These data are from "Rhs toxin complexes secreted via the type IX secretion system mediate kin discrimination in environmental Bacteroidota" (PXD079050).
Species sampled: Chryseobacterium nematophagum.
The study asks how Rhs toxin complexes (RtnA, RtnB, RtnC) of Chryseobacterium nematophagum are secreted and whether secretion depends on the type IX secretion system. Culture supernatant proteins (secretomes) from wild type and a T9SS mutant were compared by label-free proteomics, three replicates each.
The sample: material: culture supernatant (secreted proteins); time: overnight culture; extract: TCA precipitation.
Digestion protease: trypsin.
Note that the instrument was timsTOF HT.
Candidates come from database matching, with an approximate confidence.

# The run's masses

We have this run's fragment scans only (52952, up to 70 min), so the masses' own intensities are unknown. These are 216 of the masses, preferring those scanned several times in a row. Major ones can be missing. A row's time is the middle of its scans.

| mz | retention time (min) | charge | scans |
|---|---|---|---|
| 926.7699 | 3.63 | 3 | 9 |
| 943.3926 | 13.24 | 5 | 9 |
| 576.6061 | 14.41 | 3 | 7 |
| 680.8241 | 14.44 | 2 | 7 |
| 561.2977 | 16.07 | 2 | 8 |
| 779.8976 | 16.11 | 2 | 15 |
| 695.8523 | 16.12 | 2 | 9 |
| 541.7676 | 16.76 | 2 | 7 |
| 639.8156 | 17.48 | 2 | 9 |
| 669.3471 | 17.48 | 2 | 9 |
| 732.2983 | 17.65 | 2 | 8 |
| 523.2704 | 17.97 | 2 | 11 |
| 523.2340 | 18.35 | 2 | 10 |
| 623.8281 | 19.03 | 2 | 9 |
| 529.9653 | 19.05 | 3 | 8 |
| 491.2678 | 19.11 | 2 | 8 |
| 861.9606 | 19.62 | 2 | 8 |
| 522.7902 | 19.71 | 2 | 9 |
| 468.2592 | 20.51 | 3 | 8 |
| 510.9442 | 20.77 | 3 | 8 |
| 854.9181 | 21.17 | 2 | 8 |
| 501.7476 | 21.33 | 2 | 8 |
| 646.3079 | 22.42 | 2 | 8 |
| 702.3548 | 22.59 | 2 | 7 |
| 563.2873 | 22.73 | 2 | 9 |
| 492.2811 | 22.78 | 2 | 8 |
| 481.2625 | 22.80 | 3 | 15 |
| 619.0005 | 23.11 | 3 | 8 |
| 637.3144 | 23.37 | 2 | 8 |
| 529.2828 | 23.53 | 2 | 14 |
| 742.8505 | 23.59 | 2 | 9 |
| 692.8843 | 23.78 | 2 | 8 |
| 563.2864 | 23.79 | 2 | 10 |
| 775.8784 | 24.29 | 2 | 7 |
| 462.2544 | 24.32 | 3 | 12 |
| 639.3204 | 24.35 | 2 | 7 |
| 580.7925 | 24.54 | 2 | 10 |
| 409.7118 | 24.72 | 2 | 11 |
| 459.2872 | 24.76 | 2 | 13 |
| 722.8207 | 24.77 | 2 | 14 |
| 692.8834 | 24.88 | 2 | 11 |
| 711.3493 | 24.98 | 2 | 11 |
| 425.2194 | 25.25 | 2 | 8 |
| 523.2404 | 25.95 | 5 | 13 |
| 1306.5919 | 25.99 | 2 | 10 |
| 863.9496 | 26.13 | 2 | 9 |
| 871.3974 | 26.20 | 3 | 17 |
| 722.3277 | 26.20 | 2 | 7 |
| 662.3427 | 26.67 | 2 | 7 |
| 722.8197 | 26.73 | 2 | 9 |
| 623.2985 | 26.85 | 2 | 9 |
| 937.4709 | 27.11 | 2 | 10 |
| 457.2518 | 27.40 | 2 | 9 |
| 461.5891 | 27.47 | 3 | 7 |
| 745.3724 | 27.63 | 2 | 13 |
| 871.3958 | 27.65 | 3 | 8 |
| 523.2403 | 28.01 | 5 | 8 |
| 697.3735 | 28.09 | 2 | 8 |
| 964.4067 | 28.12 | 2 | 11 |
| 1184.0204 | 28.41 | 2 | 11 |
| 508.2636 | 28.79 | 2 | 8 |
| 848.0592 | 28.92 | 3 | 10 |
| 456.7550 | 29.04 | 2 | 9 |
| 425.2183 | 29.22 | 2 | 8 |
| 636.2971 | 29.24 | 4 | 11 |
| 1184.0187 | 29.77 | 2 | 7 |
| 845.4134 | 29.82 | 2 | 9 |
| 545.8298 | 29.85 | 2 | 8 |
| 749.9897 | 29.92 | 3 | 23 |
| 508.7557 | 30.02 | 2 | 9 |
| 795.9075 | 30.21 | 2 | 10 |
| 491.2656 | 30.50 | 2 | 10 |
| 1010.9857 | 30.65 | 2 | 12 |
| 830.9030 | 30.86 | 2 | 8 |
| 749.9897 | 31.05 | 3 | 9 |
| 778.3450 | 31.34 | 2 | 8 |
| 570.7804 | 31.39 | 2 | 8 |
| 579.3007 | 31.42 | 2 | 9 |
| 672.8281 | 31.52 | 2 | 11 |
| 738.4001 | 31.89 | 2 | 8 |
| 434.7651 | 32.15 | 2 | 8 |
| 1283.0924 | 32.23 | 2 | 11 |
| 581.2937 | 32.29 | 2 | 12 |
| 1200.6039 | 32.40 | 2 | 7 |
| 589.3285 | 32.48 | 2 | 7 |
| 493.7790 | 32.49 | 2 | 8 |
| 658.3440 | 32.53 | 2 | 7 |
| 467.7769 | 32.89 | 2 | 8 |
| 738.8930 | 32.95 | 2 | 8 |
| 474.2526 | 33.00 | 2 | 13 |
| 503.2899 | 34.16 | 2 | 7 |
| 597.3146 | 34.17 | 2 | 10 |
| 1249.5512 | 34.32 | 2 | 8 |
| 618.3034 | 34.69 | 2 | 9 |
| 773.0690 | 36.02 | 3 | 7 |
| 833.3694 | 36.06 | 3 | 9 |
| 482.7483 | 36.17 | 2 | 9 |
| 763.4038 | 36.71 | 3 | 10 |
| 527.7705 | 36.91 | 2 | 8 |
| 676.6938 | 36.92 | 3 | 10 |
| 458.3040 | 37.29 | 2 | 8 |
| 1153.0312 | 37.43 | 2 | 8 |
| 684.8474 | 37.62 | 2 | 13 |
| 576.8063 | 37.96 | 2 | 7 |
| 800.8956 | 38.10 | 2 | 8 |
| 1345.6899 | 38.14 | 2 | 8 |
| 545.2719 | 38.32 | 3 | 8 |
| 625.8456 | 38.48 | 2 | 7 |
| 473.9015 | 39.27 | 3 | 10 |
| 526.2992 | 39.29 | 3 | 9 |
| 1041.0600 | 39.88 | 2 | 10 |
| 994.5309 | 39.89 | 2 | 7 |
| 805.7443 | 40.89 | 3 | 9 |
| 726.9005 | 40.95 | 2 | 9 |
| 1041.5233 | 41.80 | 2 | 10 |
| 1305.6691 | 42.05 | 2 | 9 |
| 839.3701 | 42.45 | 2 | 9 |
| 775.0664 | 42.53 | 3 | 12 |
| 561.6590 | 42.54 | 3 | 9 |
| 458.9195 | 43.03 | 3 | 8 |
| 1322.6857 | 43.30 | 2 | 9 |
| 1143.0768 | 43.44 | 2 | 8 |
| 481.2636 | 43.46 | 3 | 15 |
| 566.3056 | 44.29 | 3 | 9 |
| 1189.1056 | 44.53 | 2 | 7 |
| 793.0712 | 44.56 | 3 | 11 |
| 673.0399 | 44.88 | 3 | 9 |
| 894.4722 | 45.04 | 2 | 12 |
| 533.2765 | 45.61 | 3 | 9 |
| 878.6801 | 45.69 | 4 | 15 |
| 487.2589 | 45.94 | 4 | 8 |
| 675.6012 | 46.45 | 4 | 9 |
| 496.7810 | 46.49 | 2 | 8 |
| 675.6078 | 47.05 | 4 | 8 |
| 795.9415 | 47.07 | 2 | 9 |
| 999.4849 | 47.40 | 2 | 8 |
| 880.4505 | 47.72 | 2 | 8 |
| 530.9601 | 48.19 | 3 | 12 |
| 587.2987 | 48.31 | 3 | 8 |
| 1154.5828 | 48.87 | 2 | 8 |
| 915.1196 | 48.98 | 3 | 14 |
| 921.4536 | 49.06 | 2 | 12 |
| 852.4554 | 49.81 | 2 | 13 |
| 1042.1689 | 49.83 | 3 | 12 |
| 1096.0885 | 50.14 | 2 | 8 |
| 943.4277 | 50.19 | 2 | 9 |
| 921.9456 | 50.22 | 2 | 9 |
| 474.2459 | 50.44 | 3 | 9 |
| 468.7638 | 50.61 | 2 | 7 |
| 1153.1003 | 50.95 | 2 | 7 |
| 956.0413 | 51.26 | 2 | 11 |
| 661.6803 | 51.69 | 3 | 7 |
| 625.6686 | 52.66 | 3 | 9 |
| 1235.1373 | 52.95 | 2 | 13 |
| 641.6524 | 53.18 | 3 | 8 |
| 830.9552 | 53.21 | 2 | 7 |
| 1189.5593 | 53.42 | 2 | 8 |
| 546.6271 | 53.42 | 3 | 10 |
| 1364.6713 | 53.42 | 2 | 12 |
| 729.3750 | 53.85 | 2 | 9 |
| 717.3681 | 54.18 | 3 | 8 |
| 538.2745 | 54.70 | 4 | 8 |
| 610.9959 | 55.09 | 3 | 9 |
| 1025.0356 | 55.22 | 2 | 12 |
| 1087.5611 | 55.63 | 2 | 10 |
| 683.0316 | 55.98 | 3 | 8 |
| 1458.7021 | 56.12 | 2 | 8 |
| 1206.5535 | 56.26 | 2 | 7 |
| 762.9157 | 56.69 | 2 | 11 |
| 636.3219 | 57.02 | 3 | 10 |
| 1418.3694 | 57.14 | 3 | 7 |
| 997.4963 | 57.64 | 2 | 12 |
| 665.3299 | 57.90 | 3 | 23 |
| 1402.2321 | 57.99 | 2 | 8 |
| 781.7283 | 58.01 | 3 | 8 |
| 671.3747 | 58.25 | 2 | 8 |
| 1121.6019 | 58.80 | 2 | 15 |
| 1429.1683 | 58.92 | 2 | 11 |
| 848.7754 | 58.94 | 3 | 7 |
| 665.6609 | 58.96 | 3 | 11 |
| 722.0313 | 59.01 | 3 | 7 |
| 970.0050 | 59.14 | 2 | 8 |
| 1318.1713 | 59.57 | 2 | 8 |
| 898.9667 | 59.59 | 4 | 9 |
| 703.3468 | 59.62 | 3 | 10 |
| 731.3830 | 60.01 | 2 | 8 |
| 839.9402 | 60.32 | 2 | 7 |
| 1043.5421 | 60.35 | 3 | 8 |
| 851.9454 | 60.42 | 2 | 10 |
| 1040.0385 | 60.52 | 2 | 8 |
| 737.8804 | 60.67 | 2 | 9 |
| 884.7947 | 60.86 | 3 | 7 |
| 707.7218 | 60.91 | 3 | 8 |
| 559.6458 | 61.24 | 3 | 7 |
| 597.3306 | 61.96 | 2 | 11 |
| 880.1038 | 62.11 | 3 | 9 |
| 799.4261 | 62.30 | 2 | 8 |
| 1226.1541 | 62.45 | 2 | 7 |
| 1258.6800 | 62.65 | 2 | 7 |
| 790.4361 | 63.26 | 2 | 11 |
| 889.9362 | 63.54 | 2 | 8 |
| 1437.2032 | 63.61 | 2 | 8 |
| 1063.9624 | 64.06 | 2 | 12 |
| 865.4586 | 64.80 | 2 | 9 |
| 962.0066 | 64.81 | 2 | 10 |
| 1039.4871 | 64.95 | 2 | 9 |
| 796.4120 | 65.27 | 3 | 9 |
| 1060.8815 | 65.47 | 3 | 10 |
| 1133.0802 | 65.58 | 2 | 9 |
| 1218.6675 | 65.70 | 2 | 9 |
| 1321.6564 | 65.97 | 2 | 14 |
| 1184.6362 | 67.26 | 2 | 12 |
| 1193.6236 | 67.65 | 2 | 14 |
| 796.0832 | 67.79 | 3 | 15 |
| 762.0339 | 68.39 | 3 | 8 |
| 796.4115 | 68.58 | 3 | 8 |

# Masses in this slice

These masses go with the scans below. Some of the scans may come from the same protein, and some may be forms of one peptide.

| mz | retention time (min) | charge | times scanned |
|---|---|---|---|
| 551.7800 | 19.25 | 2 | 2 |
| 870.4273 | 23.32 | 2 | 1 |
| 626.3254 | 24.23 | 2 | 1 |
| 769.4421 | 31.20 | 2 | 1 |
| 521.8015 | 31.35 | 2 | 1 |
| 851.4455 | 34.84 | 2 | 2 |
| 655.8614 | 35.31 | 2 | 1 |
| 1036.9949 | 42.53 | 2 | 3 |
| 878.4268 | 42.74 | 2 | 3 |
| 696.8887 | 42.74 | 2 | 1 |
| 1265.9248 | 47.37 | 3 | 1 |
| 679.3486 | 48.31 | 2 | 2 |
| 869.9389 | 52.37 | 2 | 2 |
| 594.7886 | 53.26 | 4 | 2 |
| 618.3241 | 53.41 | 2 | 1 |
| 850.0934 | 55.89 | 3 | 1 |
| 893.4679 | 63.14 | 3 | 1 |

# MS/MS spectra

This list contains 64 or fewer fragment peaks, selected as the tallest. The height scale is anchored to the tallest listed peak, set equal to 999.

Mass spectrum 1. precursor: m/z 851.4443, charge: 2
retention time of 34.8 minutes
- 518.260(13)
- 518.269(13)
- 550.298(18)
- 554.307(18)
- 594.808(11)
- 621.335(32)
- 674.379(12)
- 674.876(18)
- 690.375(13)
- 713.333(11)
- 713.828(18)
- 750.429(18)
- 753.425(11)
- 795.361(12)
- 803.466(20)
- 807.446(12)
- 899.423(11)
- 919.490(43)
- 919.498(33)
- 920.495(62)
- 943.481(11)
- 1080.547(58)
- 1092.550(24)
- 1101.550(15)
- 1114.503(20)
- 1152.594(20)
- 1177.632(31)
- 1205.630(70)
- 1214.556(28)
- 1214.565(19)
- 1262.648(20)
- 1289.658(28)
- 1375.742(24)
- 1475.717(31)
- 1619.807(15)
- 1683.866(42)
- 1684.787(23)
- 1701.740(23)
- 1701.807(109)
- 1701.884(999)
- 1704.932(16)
Proposed peptides:
  LLGEHAYDIQINSTK	90%
Source protein: 3-oxoacyl-[acyl-carrier-protein] synthase 2 (fabF, A0A3M7L5S0)
Fragment ions: precursor at 1701.884; b6 at 621.335; y13 at 1475.717; y11 at 1289.658; y10 at 1152.594; y7 at 803.466; b5 at 550.298; y6 at 690.375; b8 at 899.423

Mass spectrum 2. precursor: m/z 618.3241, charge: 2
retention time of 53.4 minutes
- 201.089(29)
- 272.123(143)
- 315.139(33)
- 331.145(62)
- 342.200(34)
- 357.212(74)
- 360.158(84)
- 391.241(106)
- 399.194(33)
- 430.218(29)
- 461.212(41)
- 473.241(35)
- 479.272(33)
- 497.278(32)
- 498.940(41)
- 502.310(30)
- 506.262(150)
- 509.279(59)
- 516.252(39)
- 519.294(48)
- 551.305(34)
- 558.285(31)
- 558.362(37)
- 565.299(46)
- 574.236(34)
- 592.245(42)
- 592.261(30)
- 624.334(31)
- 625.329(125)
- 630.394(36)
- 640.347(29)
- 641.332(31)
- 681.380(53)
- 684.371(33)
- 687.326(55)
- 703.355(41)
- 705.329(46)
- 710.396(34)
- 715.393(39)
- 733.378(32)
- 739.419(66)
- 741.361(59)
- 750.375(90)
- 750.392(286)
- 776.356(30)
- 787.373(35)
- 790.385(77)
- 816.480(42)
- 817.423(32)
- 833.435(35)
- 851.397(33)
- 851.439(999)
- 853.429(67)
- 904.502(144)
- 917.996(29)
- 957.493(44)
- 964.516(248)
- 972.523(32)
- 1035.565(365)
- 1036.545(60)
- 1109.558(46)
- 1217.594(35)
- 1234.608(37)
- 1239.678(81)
Proposed peptides:
  AEAITMLDMLK	99%
Source protein: Glycosyl hydrolase-like 10 domain-containing protein (D1632_12365, A0A3M7L875)
Fragment ions: y7 at 851.439; y9 at 1035.565; y6 at 750.392; y8 at 964.516; y4 at 506.262; b3 at 272.123; y3 at 391.241; internal MLD at 360.158; y9-H2O^2+ at 509.279; internal TMLD at 461.212; y7-H2O at 833.435; internal LDML at 473.241; b2 at 201.089

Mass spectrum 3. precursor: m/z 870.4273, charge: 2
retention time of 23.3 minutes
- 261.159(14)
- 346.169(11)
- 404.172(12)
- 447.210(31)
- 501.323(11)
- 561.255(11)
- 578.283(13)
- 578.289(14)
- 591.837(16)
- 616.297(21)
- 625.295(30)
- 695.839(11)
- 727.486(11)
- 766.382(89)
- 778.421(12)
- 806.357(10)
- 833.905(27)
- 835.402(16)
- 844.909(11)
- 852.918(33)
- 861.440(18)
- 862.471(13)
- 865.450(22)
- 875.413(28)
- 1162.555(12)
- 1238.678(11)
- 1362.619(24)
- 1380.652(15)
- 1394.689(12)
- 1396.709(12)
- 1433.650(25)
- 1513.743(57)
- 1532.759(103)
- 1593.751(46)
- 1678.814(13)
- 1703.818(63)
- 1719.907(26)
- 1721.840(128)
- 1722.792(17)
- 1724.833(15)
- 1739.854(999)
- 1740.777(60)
Proposed peptides:
  AHHTNGGTVSSLSMVNK	99%
Source protein: Glycosyl hydrolase-like 10 domain-containing protein (D1632_12365, A0A3M7L875)
Fragment ions: precursor at 1739.854; y15^2+ at 766.382; y15-H2O at 1513.743; b16 at 1593.751; b4 at 447.210; b13^2+ at 625.295; b9 at 875.413; b14-H2O at 1362.619; y8 at 865.450; b13-H2O^2+ at 616.297; b14 at 1380.652; y5 at 578.289; y2 at 261.159; y14 at 1394.689; y7 at 778.421; b12 at 1162.555; b5 at 561.255

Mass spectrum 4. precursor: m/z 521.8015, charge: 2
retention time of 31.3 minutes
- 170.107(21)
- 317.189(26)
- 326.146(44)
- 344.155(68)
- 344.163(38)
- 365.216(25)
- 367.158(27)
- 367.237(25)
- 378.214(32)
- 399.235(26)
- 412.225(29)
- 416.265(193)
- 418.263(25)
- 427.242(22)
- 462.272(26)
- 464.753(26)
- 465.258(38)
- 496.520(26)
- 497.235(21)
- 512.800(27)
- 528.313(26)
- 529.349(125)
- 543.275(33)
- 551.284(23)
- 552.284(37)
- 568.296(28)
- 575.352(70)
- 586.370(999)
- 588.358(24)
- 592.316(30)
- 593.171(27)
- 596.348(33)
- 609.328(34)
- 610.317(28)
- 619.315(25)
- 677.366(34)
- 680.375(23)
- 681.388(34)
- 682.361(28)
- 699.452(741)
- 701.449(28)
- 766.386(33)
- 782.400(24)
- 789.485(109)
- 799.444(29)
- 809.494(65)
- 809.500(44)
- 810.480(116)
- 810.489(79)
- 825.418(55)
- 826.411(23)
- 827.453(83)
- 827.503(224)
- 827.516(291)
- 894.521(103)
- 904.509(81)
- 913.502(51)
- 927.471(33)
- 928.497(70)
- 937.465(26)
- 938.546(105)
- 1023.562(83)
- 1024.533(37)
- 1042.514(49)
Proposed peptides:
  NTQLGLVAAR	99%
Source protein: 3-oxoacyl-[acyl-carrier-protein] synthase 2 (fabF, A0A3M7L5S0)
Fragment ions: y6 at 586.370; y7 at 699.452; y8 at 827.516; y4 at 416.265; y5 at 529.349; y8-NH3 at 810.480; b3 at 344.155; b3-H2O at 326.146; b6-NH3 at 610.317; precursor-H2O^2+ at 512.800; y4-NH3 at 399.235; b5-NH3 at 497.235

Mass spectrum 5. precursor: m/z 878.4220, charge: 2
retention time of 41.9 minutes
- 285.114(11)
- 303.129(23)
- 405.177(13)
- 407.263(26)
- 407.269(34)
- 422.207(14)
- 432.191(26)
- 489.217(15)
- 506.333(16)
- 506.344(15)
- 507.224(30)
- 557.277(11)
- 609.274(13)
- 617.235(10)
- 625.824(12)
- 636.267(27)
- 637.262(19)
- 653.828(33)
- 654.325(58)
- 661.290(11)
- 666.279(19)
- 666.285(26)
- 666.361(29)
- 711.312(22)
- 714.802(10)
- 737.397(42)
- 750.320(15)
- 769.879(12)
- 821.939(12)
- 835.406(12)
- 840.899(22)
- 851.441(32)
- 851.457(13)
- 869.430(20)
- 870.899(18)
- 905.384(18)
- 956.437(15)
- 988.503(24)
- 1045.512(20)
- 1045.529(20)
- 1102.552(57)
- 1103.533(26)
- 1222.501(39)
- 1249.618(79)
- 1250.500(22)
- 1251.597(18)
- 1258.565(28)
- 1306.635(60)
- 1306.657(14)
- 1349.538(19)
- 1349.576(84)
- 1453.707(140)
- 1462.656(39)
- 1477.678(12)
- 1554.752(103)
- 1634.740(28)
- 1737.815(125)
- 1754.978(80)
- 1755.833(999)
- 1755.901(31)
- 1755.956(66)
Proposed peptides:
  SNTFGFGGHNAC[Carbamidomethyl]VLFK	99%
Source protein: 3-oxoacyl-[acyl-carrier-protein] synthase 2 (fabF, A0A3M7L5S0)
Fragment ions: precursor at 1755.833; y13 at 1453.707; y14 at 1554.752; b13 at 1349.576; y11 at 1249.618; y12 at 1306.635; y10 at 1102.552; y6 at 737.397; b14 at 1462.656; a12 at 1222.501; y12^2+ at 653.828; y7 at 851.441; b5 at 507.224; y5 at 666.361; b6-H2O at 636.267; b13-H2O^2+ at 666.285; b4-H2O at 432.191; y3 at 407.263; y8 at 988.503; b3 at 303.129; b7 at 711.312; b12 at 1250.500; y9 at 1045.529; b6-NH3 at 637.262; b9 at 905.384; y4 at 506.333; b5-H2O at 489.217; b8-H2O at 750.320; b3-H2O at 285.114; b12-NH3^2+ at 617.235

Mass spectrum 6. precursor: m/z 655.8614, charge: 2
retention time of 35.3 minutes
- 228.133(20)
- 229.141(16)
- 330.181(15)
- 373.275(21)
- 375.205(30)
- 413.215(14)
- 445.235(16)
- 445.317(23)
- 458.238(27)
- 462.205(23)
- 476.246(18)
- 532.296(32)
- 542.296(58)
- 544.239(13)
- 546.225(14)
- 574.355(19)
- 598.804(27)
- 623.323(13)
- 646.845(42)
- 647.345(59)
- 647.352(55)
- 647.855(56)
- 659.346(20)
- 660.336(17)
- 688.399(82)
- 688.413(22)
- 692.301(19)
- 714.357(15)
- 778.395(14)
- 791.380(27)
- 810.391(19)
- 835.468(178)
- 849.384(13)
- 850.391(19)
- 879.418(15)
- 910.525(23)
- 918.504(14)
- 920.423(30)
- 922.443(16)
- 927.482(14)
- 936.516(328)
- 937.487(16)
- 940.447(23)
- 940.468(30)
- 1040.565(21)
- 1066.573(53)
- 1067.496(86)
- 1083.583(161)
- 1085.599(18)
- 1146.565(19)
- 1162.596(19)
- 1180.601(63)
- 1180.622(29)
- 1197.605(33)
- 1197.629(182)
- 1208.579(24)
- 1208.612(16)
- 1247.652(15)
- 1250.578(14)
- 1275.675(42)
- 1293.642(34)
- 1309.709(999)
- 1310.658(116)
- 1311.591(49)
Proposed peptides:
  LNFTFNEAVKK	99%
Source protein: 3-oxoacyl-[acyl-carrier-protein] synthase 2 (fabF, A0A3M7L5S0)
Fragment ions: y8 at 936.516; y10 at 1197.629; y7 at 835.468; y9 at 1083.583; y6 at 688.399; y10-NH3 at 1180.601; precursor-NH3^2+ at 647.345; y9^2+ at 542.296; precursor-H2O^2+ 2nd isotope at 647.855; precursor-H2O^2+ isotope at 647.352; precursor-H2O^2+ at 646.845; b8-NH3 at 920.423; b3 at 375.205; b4-H2O at 458.238; y4 at 445.317; b2 at 228.133; y5 at 574.355; b4 at 476.246; y8-H2O at 918.504; b5 at 623.323; b7-NH3 at 849.384

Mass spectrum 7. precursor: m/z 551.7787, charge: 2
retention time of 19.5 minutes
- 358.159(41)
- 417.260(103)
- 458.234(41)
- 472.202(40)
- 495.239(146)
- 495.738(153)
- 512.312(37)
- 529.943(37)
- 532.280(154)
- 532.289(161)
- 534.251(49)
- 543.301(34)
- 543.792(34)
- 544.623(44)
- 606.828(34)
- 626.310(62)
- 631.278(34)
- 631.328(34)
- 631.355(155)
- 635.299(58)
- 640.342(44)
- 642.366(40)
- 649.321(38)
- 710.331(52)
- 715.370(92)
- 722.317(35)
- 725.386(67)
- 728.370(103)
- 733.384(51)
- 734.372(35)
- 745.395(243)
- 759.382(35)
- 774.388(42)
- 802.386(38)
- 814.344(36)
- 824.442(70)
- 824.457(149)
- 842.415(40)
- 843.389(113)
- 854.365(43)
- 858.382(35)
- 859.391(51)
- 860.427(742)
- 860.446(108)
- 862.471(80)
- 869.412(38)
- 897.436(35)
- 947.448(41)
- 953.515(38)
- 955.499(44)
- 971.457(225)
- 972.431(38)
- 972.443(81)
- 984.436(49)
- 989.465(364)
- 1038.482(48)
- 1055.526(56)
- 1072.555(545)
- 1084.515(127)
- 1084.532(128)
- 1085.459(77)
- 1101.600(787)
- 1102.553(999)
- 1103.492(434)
Proposed peptides:
  IEDNVDKNR	99%
Source protein: 3-oxoacyl-[acyl-carrier-protein] synthase 2 (fabF, A0A3M7L5S0)
Fragment ions: precursor at 1102.553; y7 at 860.427; y8 at 989.465; y6 at 745.395; y8-H2O at 971.457; y5 at 631.355; y4 at 532.280; y8^2+ isotope at 495.738; y8^2+ at 495.239; y7-NH3 at 843.389; y3 at 417.260; y6-NH3 at 728.370; y8-NH3 at 972.443; b3 at 358.159; b4 at 472.202; y7-H2O at 842.415

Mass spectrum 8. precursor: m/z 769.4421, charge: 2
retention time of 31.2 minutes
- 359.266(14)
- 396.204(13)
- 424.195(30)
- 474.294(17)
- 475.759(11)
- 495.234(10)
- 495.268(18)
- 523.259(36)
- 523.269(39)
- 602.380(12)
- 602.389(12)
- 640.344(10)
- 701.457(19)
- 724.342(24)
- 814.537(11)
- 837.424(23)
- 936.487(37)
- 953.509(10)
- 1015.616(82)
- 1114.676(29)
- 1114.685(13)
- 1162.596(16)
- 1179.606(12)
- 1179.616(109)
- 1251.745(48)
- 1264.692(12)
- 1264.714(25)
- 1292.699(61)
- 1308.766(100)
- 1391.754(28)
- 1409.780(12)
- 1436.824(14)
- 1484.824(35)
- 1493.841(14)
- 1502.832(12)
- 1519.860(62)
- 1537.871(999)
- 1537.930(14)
Proposed peptides:
  TQGHVSNIVKDIVK	99%
Source protein: Glycosyl hydrolase-like 10 domain-containing protein (D1632_12365, A0A3M7L875)
Fragment ions: precursor at 1537.871; b11 at 1179.616; y12 at 1308.766; y9 at 1015.616; b12 at 1292.699; y11 at 1251.745; b9 at 936.487; b5 at 523.259; b4 at 424.195; b13 at 1391.754; b7 at 724.342; b8 at 837.424; y6 at 701.457; a5 at 495.268; y4 at 474.294; b11-NH3 at 1162.596; y3 at 359.266; y13 at 1436.824; y10 at 1114.685; y5 at 602.389; y7 at 814.537

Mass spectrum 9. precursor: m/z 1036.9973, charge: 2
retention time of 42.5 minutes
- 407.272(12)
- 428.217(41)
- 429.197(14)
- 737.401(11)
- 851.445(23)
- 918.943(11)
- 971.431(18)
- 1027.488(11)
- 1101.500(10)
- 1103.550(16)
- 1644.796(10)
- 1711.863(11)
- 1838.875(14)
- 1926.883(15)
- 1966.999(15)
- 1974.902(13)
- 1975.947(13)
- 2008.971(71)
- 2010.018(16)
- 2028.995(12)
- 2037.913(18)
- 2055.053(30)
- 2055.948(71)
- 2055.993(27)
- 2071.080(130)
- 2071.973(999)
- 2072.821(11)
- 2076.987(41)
Relative to scan 5, this peptide measures about 317.15 Da heavier. Shared peaks include that scan's y3, y6 and y7.
Proposed peptides:
  VAM[Oxidation]SNTFGFGGHNAC[Carbamidomethyl]VLFK	90%
Source protein: 3-oxoacyl-[acyl-carrier-protein] synthase 2 (fabF, A0A3M7L5S0)
Fragment ions: y7 at 851.445; b9 at 971.431; b18 at 1926.883; y17-CH4SO at 1838.875; y3 at 407.272; y6 at 737.401

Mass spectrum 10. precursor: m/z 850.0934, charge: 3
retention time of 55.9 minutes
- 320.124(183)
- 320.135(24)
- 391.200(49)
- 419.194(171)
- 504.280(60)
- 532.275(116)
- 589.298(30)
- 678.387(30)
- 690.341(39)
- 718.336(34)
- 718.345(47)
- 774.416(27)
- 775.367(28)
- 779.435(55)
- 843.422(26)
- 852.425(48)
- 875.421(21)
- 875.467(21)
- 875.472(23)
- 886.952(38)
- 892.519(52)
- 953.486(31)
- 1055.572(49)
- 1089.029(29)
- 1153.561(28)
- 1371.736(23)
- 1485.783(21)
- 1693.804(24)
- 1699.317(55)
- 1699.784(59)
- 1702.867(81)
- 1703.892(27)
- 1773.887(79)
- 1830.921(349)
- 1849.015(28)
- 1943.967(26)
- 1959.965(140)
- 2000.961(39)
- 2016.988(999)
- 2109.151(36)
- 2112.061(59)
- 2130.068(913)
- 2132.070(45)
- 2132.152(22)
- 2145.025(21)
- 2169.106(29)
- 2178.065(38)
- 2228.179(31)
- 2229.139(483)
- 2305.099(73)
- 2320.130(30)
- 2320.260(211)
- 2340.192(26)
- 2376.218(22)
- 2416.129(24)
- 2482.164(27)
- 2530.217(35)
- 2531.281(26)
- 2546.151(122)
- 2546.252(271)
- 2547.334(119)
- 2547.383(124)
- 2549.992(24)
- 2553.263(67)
Proposed peptides:
  DGFVLGEGAGC[Carbamidomethyl]IVLEEYEHAVKR	90%
Source protein: 3-oxoacyl-[acyl-carrier-protein] synthase 2 (fabF, A0A3M7L5S0)
Fragment ions: y18 at 2016.988; y19 at 2130.068; y20 at 2229.139; y16 at 1830.921; b3 at 320.124; b4 at 419.194; y17 at 1959.965; b5 at 532.275; y14 at 1702.867; y15 at 1773.887; a5 at 504.280; y19-H2O at 2112.061; a4 at 391.200; b7 at 718.345; b6 at 589.298; b8 at 775.367; y14-NH3^2+ at 843.422; y21 at 2376.218

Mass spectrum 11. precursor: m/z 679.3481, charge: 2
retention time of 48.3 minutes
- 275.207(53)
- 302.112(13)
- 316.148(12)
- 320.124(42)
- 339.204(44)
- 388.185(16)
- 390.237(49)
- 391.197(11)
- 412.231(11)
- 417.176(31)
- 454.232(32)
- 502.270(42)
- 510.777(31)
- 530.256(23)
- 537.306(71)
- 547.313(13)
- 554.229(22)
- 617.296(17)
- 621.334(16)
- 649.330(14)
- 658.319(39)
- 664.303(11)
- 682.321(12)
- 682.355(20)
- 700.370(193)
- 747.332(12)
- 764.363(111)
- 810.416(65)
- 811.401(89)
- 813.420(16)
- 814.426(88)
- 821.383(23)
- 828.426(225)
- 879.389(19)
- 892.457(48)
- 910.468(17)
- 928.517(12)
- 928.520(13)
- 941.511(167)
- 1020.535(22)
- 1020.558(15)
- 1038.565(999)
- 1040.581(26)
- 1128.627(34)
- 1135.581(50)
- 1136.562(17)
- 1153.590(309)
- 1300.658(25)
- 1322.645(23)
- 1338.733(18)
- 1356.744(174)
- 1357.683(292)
Proposed peptides:
  GFDPLQYFDKK	99%
Source protein: 3-oxoacyl-[acyl-carrier-protein] synthase 2 (fabF, A0A3M7L5S0)
Fragment ions: y8 at 1038.565; y9 at 1153.590; precursor at 1357.683; y6 at 828.426; y5 at 700.370; y7 at 941.511; internal PLQYFD at 764.363; y6-NH3 at 811.401; y4 at 537.306; y6-H2O at 810.416; y2 at 275.207; y9-H2O at 1135.581; y3 at 390.237; internal PLQ at 339.204; a5 at 502.270; b3 at 320.124; b6 at 658.319; internal DPLQ at 454.232; y8-H2O^2+ at 510.777; b4 at 417.176; y10 at 1300.658; b7 at 821.383; b5 at 530.256; internal QYFD at 554.229; y5-H2O at 682.355; y9-NH3 at 1136.562; y8-H2O at 1020.558; b3-H2O at 302.112; internal FDK at 391.197

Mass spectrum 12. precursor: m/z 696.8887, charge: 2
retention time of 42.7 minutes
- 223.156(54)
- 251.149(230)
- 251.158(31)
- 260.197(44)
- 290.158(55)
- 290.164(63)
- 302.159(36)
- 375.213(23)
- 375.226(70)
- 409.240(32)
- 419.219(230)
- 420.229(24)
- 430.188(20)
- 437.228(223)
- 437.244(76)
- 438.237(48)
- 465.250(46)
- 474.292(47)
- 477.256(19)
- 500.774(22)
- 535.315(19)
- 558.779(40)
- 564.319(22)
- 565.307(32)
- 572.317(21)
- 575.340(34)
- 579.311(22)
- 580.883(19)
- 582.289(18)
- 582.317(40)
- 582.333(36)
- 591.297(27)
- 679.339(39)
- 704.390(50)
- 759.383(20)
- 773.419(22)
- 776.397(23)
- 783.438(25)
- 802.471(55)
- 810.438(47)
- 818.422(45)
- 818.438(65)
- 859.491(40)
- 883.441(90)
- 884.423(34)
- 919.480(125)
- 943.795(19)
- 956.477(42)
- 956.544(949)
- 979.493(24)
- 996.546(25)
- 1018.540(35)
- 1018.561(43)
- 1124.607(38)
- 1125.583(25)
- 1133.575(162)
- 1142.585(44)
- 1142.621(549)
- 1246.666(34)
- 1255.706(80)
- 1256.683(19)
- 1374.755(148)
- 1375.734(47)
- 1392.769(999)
Proposed peptides:
  HLWPGLNTVDIK	99%
Source protein: Glycosyl hydrolase-like 10 domain-containing protein (D1632_12365, A0A3M7L875)
Fragment ions: precursor at 1392.769; y9 at 956.544; y10 at 1142.621; b2 at 251.149; b3-H2O at 419.219; b3 at 437.228; b10 at 1133.575; b8 at 919.480; y11 at 1255.706; y3 at 375.226; b7 at 818.438; y7 at 802.471; a2 at 223.156; b6 at 704.390; y4 at 474.292; y2 at 260.197; b10-NH3^2+ at 558.779; y8 at 859.491; y10-H2O at 1124.607; b9 at 1018.540; b11 at 1246.666; y5 at 575.340; a3 at 409.240; b5 at 591.297; y10-NH3 at 1125.583; b9-H2O^2+ at 500.774

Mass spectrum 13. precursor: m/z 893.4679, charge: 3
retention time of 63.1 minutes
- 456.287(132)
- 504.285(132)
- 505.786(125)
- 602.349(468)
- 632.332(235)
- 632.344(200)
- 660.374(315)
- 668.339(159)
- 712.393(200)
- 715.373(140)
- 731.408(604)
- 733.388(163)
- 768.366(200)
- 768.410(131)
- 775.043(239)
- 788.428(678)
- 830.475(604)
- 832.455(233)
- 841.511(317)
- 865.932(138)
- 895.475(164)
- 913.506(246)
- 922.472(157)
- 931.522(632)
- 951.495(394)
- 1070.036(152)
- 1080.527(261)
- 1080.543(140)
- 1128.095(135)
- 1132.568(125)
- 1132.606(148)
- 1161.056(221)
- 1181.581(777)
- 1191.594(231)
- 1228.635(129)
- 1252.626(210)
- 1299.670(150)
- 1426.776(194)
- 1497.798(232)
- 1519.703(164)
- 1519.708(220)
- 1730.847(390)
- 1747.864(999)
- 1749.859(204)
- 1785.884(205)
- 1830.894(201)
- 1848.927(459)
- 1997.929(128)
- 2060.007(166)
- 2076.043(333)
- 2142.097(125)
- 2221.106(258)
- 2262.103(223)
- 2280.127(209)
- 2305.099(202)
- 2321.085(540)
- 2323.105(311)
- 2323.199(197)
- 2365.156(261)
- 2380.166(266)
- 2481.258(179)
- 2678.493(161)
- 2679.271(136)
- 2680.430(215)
Proposed peptides:
  VVVTGFGAVTPIGNNATEYWENLVK	99%
Source protein: 3-oxoacyl-[acyl-carrier-protein] synthase 2 (fabF, A0A3M7L5S0)
Fragment ions: y15 at 1747.864; y9 at 1181.581; y6 at 788.428; b10 at 931.522; b9 at 830.475; b8 at 731.408; y5 at 602.349; y16 at 1848.927; y7 at 951.495; y15-NH3 at 1730.847; y19 at 2076.043; b7 at 660.374; b10-H2O at 913.506; b16 at 1497.798; y21-H2O at 2262.103; y13-H2O at 1519.708; y10 at 1252.626; y21 at 2280.127; y16-H2O at 1830.894; b15 at 1426.776; b20-NH3 at 2060.007; y8 at 1080.543; y15-NH3^2+ at 865.932; b5 at 456.287

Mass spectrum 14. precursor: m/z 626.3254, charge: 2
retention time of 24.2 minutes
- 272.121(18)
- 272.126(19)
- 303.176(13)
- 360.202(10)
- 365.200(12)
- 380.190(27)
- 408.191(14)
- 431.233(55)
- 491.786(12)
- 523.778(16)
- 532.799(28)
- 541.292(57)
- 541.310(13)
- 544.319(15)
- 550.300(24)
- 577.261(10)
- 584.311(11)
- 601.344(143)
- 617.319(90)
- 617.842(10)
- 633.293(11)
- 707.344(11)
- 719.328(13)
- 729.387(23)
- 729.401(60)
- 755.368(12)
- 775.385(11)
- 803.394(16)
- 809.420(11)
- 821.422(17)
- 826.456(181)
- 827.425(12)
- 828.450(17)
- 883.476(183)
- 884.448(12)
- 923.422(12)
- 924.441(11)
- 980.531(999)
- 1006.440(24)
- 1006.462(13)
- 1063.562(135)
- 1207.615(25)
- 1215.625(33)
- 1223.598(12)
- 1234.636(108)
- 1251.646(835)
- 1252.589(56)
Proposed peptides:
  AEAITM[Oxidation]LDMLK	35%
Source protein: Glycosyl hydrolase-like 10 domain-containing protein (D1632_12365, A0A3M7L875), if the peptide is right
Fragment ions: y8 at 980.531; y5-H2O at 601.344; precursor-H2O^2+ at 617.319; b3 at 272.126; b6 at 633.293

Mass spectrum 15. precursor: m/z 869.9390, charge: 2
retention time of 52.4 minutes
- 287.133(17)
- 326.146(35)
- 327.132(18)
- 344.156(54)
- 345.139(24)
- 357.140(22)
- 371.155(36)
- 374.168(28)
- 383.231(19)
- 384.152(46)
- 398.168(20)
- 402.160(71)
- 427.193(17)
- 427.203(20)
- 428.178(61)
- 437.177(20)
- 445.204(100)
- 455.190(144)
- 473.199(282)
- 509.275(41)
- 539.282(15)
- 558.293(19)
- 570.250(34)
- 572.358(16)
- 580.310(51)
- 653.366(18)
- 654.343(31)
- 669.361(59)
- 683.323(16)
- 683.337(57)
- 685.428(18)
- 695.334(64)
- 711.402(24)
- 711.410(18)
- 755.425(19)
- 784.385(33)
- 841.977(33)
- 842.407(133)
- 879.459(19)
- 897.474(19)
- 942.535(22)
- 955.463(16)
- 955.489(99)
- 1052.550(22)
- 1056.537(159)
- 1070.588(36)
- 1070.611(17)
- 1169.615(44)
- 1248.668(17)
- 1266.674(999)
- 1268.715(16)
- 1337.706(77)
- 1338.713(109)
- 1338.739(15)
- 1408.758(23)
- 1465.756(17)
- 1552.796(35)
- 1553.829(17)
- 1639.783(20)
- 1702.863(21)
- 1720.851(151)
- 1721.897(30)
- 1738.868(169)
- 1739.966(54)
Proposed peptides:
  GESGAAPITLFDATNFK	99%
Source protein: 3-oxoacyl-[acyl-carrier-protein] synthase 2 (fabF, A0A3M7L5S0)
Fragment ions: y11 at 1266.674; b6 at 473.199; precursor at 1738.868; y9 at 1056.537; b6-H2O at 455.190; y7 at 842.407; y12 isotope at 1338.713; a6 at 445.204; y8 at 955.489; y12 at 1337.706; b5 at 402.160; y6 at 695.334; y12^2+ at 669.361; b8 at 683.337; y5 at 580.310; b5-H2O at 384.152; y10 at 1169.615; y4 at 509.275; y15 at 1552.796; b7 at 570.250; b9 at 784.385; a5 at 374.168; internal ESGA at 345.139; y13 at 1408.758; b10-H2O at 879.459; b10 at 897.474; internal APIT at 383.231; y14 at 1465.756; y11-H2O at 1248.668; internal ATN at 287.133

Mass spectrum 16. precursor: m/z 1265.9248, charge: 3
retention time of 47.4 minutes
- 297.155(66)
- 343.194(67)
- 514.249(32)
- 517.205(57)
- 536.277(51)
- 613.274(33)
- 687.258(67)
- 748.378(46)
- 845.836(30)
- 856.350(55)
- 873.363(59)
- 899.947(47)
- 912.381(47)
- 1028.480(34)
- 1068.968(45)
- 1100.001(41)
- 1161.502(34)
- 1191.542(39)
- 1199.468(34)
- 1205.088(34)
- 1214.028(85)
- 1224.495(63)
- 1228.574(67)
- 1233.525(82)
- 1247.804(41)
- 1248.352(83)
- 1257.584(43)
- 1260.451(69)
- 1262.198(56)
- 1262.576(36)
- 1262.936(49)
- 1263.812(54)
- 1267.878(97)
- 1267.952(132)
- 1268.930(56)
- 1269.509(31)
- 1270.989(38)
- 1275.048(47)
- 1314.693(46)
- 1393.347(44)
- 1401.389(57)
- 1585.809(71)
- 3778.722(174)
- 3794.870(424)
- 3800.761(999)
Proposed peptides:
  NC[Carbamidomethyl]LEDAGLTADEVDHINMHGTSTPLGDIAESNAISK	60%
Source protein: 3-oxoacyl-[acyl-carrier-protein] synthase 2 (fabF, A0A3M7L5S0), if the peptide is right
Fragment ions: y16-H2O at 1585.809; b8 at 873.363; b4 at 517.205; b8-NH3 at 856.350; y7 at 748.378; y13 at 1314.693

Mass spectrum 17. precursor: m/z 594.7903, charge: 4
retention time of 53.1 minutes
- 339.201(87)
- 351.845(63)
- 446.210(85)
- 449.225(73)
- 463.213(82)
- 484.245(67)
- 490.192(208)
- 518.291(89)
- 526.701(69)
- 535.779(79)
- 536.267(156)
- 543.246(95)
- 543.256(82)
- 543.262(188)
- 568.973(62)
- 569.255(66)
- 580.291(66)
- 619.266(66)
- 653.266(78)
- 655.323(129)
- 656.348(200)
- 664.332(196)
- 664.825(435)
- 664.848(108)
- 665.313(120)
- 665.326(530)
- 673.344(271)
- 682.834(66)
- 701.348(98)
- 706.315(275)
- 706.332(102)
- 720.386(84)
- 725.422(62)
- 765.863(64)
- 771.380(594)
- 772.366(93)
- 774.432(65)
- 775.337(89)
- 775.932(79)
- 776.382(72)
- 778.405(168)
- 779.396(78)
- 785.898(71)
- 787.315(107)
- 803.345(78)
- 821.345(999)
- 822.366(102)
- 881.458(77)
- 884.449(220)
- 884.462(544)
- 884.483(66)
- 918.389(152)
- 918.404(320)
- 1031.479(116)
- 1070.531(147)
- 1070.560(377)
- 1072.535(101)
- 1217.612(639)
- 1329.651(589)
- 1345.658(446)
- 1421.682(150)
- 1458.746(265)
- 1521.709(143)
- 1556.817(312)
Proposed peptides:
  APYPNYDPLQFWIDESHKR	98%
Source protein: Glycosyl hydrolase-like 10 domain-containing protein (D1632_12365, A0A3M7L875)
Fragment ions: b7 at 821.345; y9 at 1217.612; y6 at 771.380; y7 at 884.462; y10-NH3^2+ isotope at 665.326; y10 at 1345.658; y10-NH3^2+ at 664.825; b8 at 918.404; b6 at 706.315; y10^2+ at 673.344; y11 at 1458.746; internal PNYD at 490.192; y5 at 656.348; y10-H2O^2+ at 664.332; y12^2+ at 778.405; y8 at 1070.531; b9 at 1031.479; internal PLQ at 339.201; b5 at 543.256; y8^2+ at 535.779; b7-H2O at 803.345; y10^3+ at 449.225

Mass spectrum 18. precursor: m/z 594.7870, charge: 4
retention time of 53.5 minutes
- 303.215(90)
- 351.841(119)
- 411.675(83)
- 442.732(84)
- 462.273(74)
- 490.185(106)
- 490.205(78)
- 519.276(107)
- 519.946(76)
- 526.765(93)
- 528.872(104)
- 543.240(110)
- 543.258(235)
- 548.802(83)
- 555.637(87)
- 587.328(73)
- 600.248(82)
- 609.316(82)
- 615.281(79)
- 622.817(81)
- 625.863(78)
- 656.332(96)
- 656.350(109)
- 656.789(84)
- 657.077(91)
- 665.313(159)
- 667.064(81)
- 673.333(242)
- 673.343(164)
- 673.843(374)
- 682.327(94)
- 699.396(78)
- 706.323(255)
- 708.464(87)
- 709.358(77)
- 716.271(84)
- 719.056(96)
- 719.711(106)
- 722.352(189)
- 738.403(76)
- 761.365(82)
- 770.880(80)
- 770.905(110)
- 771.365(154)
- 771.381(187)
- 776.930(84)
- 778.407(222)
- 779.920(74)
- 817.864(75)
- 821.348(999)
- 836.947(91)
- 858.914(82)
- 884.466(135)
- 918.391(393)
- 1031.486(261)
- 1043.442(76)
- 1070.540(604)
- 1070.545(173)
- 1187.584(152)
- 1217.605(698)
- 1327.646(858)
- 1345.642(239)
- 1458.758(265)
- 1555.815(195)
The same precursor as scan 17 and at about the same time. Recurring here: that scan's y6, y7, y8, y9, y10, y10^2+, y11 and y12^2+.
Proposed peptides:
  APYPNYDPLQFWIDESHKR	90%
Source protein: Glycosyl hydrolase-like 10 domain-containing protein (D1632_12365, A0A3M7L875)
Fragment ions: b7 at 821.348; y10-H2O at 1327.646; y9 at 1217.605; y8 at 1070.540; b8 at 918.391; y11 at 1458.758; b9 at 1031.486; b6 at 706.323; y10^2+ at 673.333; y10 at 1345.642; b5 at 543.258; y12^2+ at 778.407; y12 at 1555.815; y6 at 771.381; y7 at 884.466; y5 at 656.350; y12^3+ at 519.276; y16^3+ at 682.327; y8-H2O^2+ at 526.765; y2 at 303.215; y7^2+ at 442.732; y9^2+ at 609.316

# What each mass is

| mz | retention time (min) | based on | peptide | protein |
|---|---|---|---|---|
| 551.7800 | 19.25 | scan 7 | IEDNVDKNR | fabF |
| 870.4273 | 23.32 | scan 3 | AHHTNGGTVSSLSMVNK | Glycosyl hydrolase-like 10 domain-containing protein (A0A3M7L875) |
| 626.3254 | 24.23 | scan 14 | AEAITM[Oxidation]LDMLK (only a guess) | Glycosyl hydrolase-like 10 domain-containing protein (A0A3M7L875), if the peptide is right |
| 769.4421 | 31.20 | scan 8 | TQGHVSNIVKDIVK | Glycosyl hydrolase-like 10 domain-containing protein (A0A3M7L875) |
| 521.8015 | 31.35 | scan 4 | NTQLGLVAAR | fabF |
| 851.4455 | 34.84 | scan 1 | LLGEHAYDIQINSTK | fabF |
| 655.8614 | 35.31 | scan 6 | LNFTFNEAVKK | fabF |
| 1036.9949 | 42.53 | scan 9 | VAM[Oxidation]SNTFGFGGHNAC[Carbamidomethyl]VLFK | fabF |
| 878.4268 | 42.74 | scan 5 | SNTFGFGGHNAC[Carbamidomethyl]VLFK | fabF |
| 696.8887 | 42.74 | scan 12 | HLWPGLNTVDIK | Glycosyl hydrolase-like 10 domain-containing protein (A0A3M7L875) |
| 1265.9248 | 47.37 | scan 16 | NC[Carbamidomethyl]LEDAGLTADEVDHINMHGTSTPLGDIAESNAISK (uncertain) | fabF, if the peptide is right |
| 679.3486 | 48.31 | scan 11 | GFDPLQYFDKK | fabF |
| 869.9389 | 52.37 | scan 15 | GESGAAPITLFDATNFK | fabF |
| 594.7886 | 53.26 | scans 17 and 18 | APYPNYDPLQFWIDESHKR | Glycosyl hydrolase-like 10 domain-containing protein (A0A3M7L875) |
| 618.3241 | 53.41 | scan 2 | AEAITMLDMLK | Glycosyl hydrolase-like 10 domain-containing protein (A0A3M7L875) |
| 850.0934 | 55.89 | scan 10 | DGFVLGEGAGC[Carbamidomethyl]IVLEEYEHAVKR | fabF |
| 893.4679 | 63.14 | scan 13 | VVVTGFGAVTPIGNNATEYWENLVK | fabF |

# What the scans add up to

- Scans 1, 4, 5, 6, 7, 9, 10, 11, 13 and 15: 10 peptides of 3-oxoacyl-[acyl-carrier-protein] synthase 2 (fabF, A0A3M7L5S0). These scans cover residues 6-47, 56-66, 74-83, 92-100, 228-250, 322-336, 380-390 and 394-412 of its 414 residues. Scan 16 may belong here too.
- Scans 2, 3, 8, 12, 17 and 18: 5 peptides of Glycosyl hydrolase-like 10 domain-containing protein (D1632_12365, A0A3M7L875). These scans cover residues 107-117, 154-172, 185-201, 223-236 and 379-390 of its 540 residues. Scan 14 may belong here too.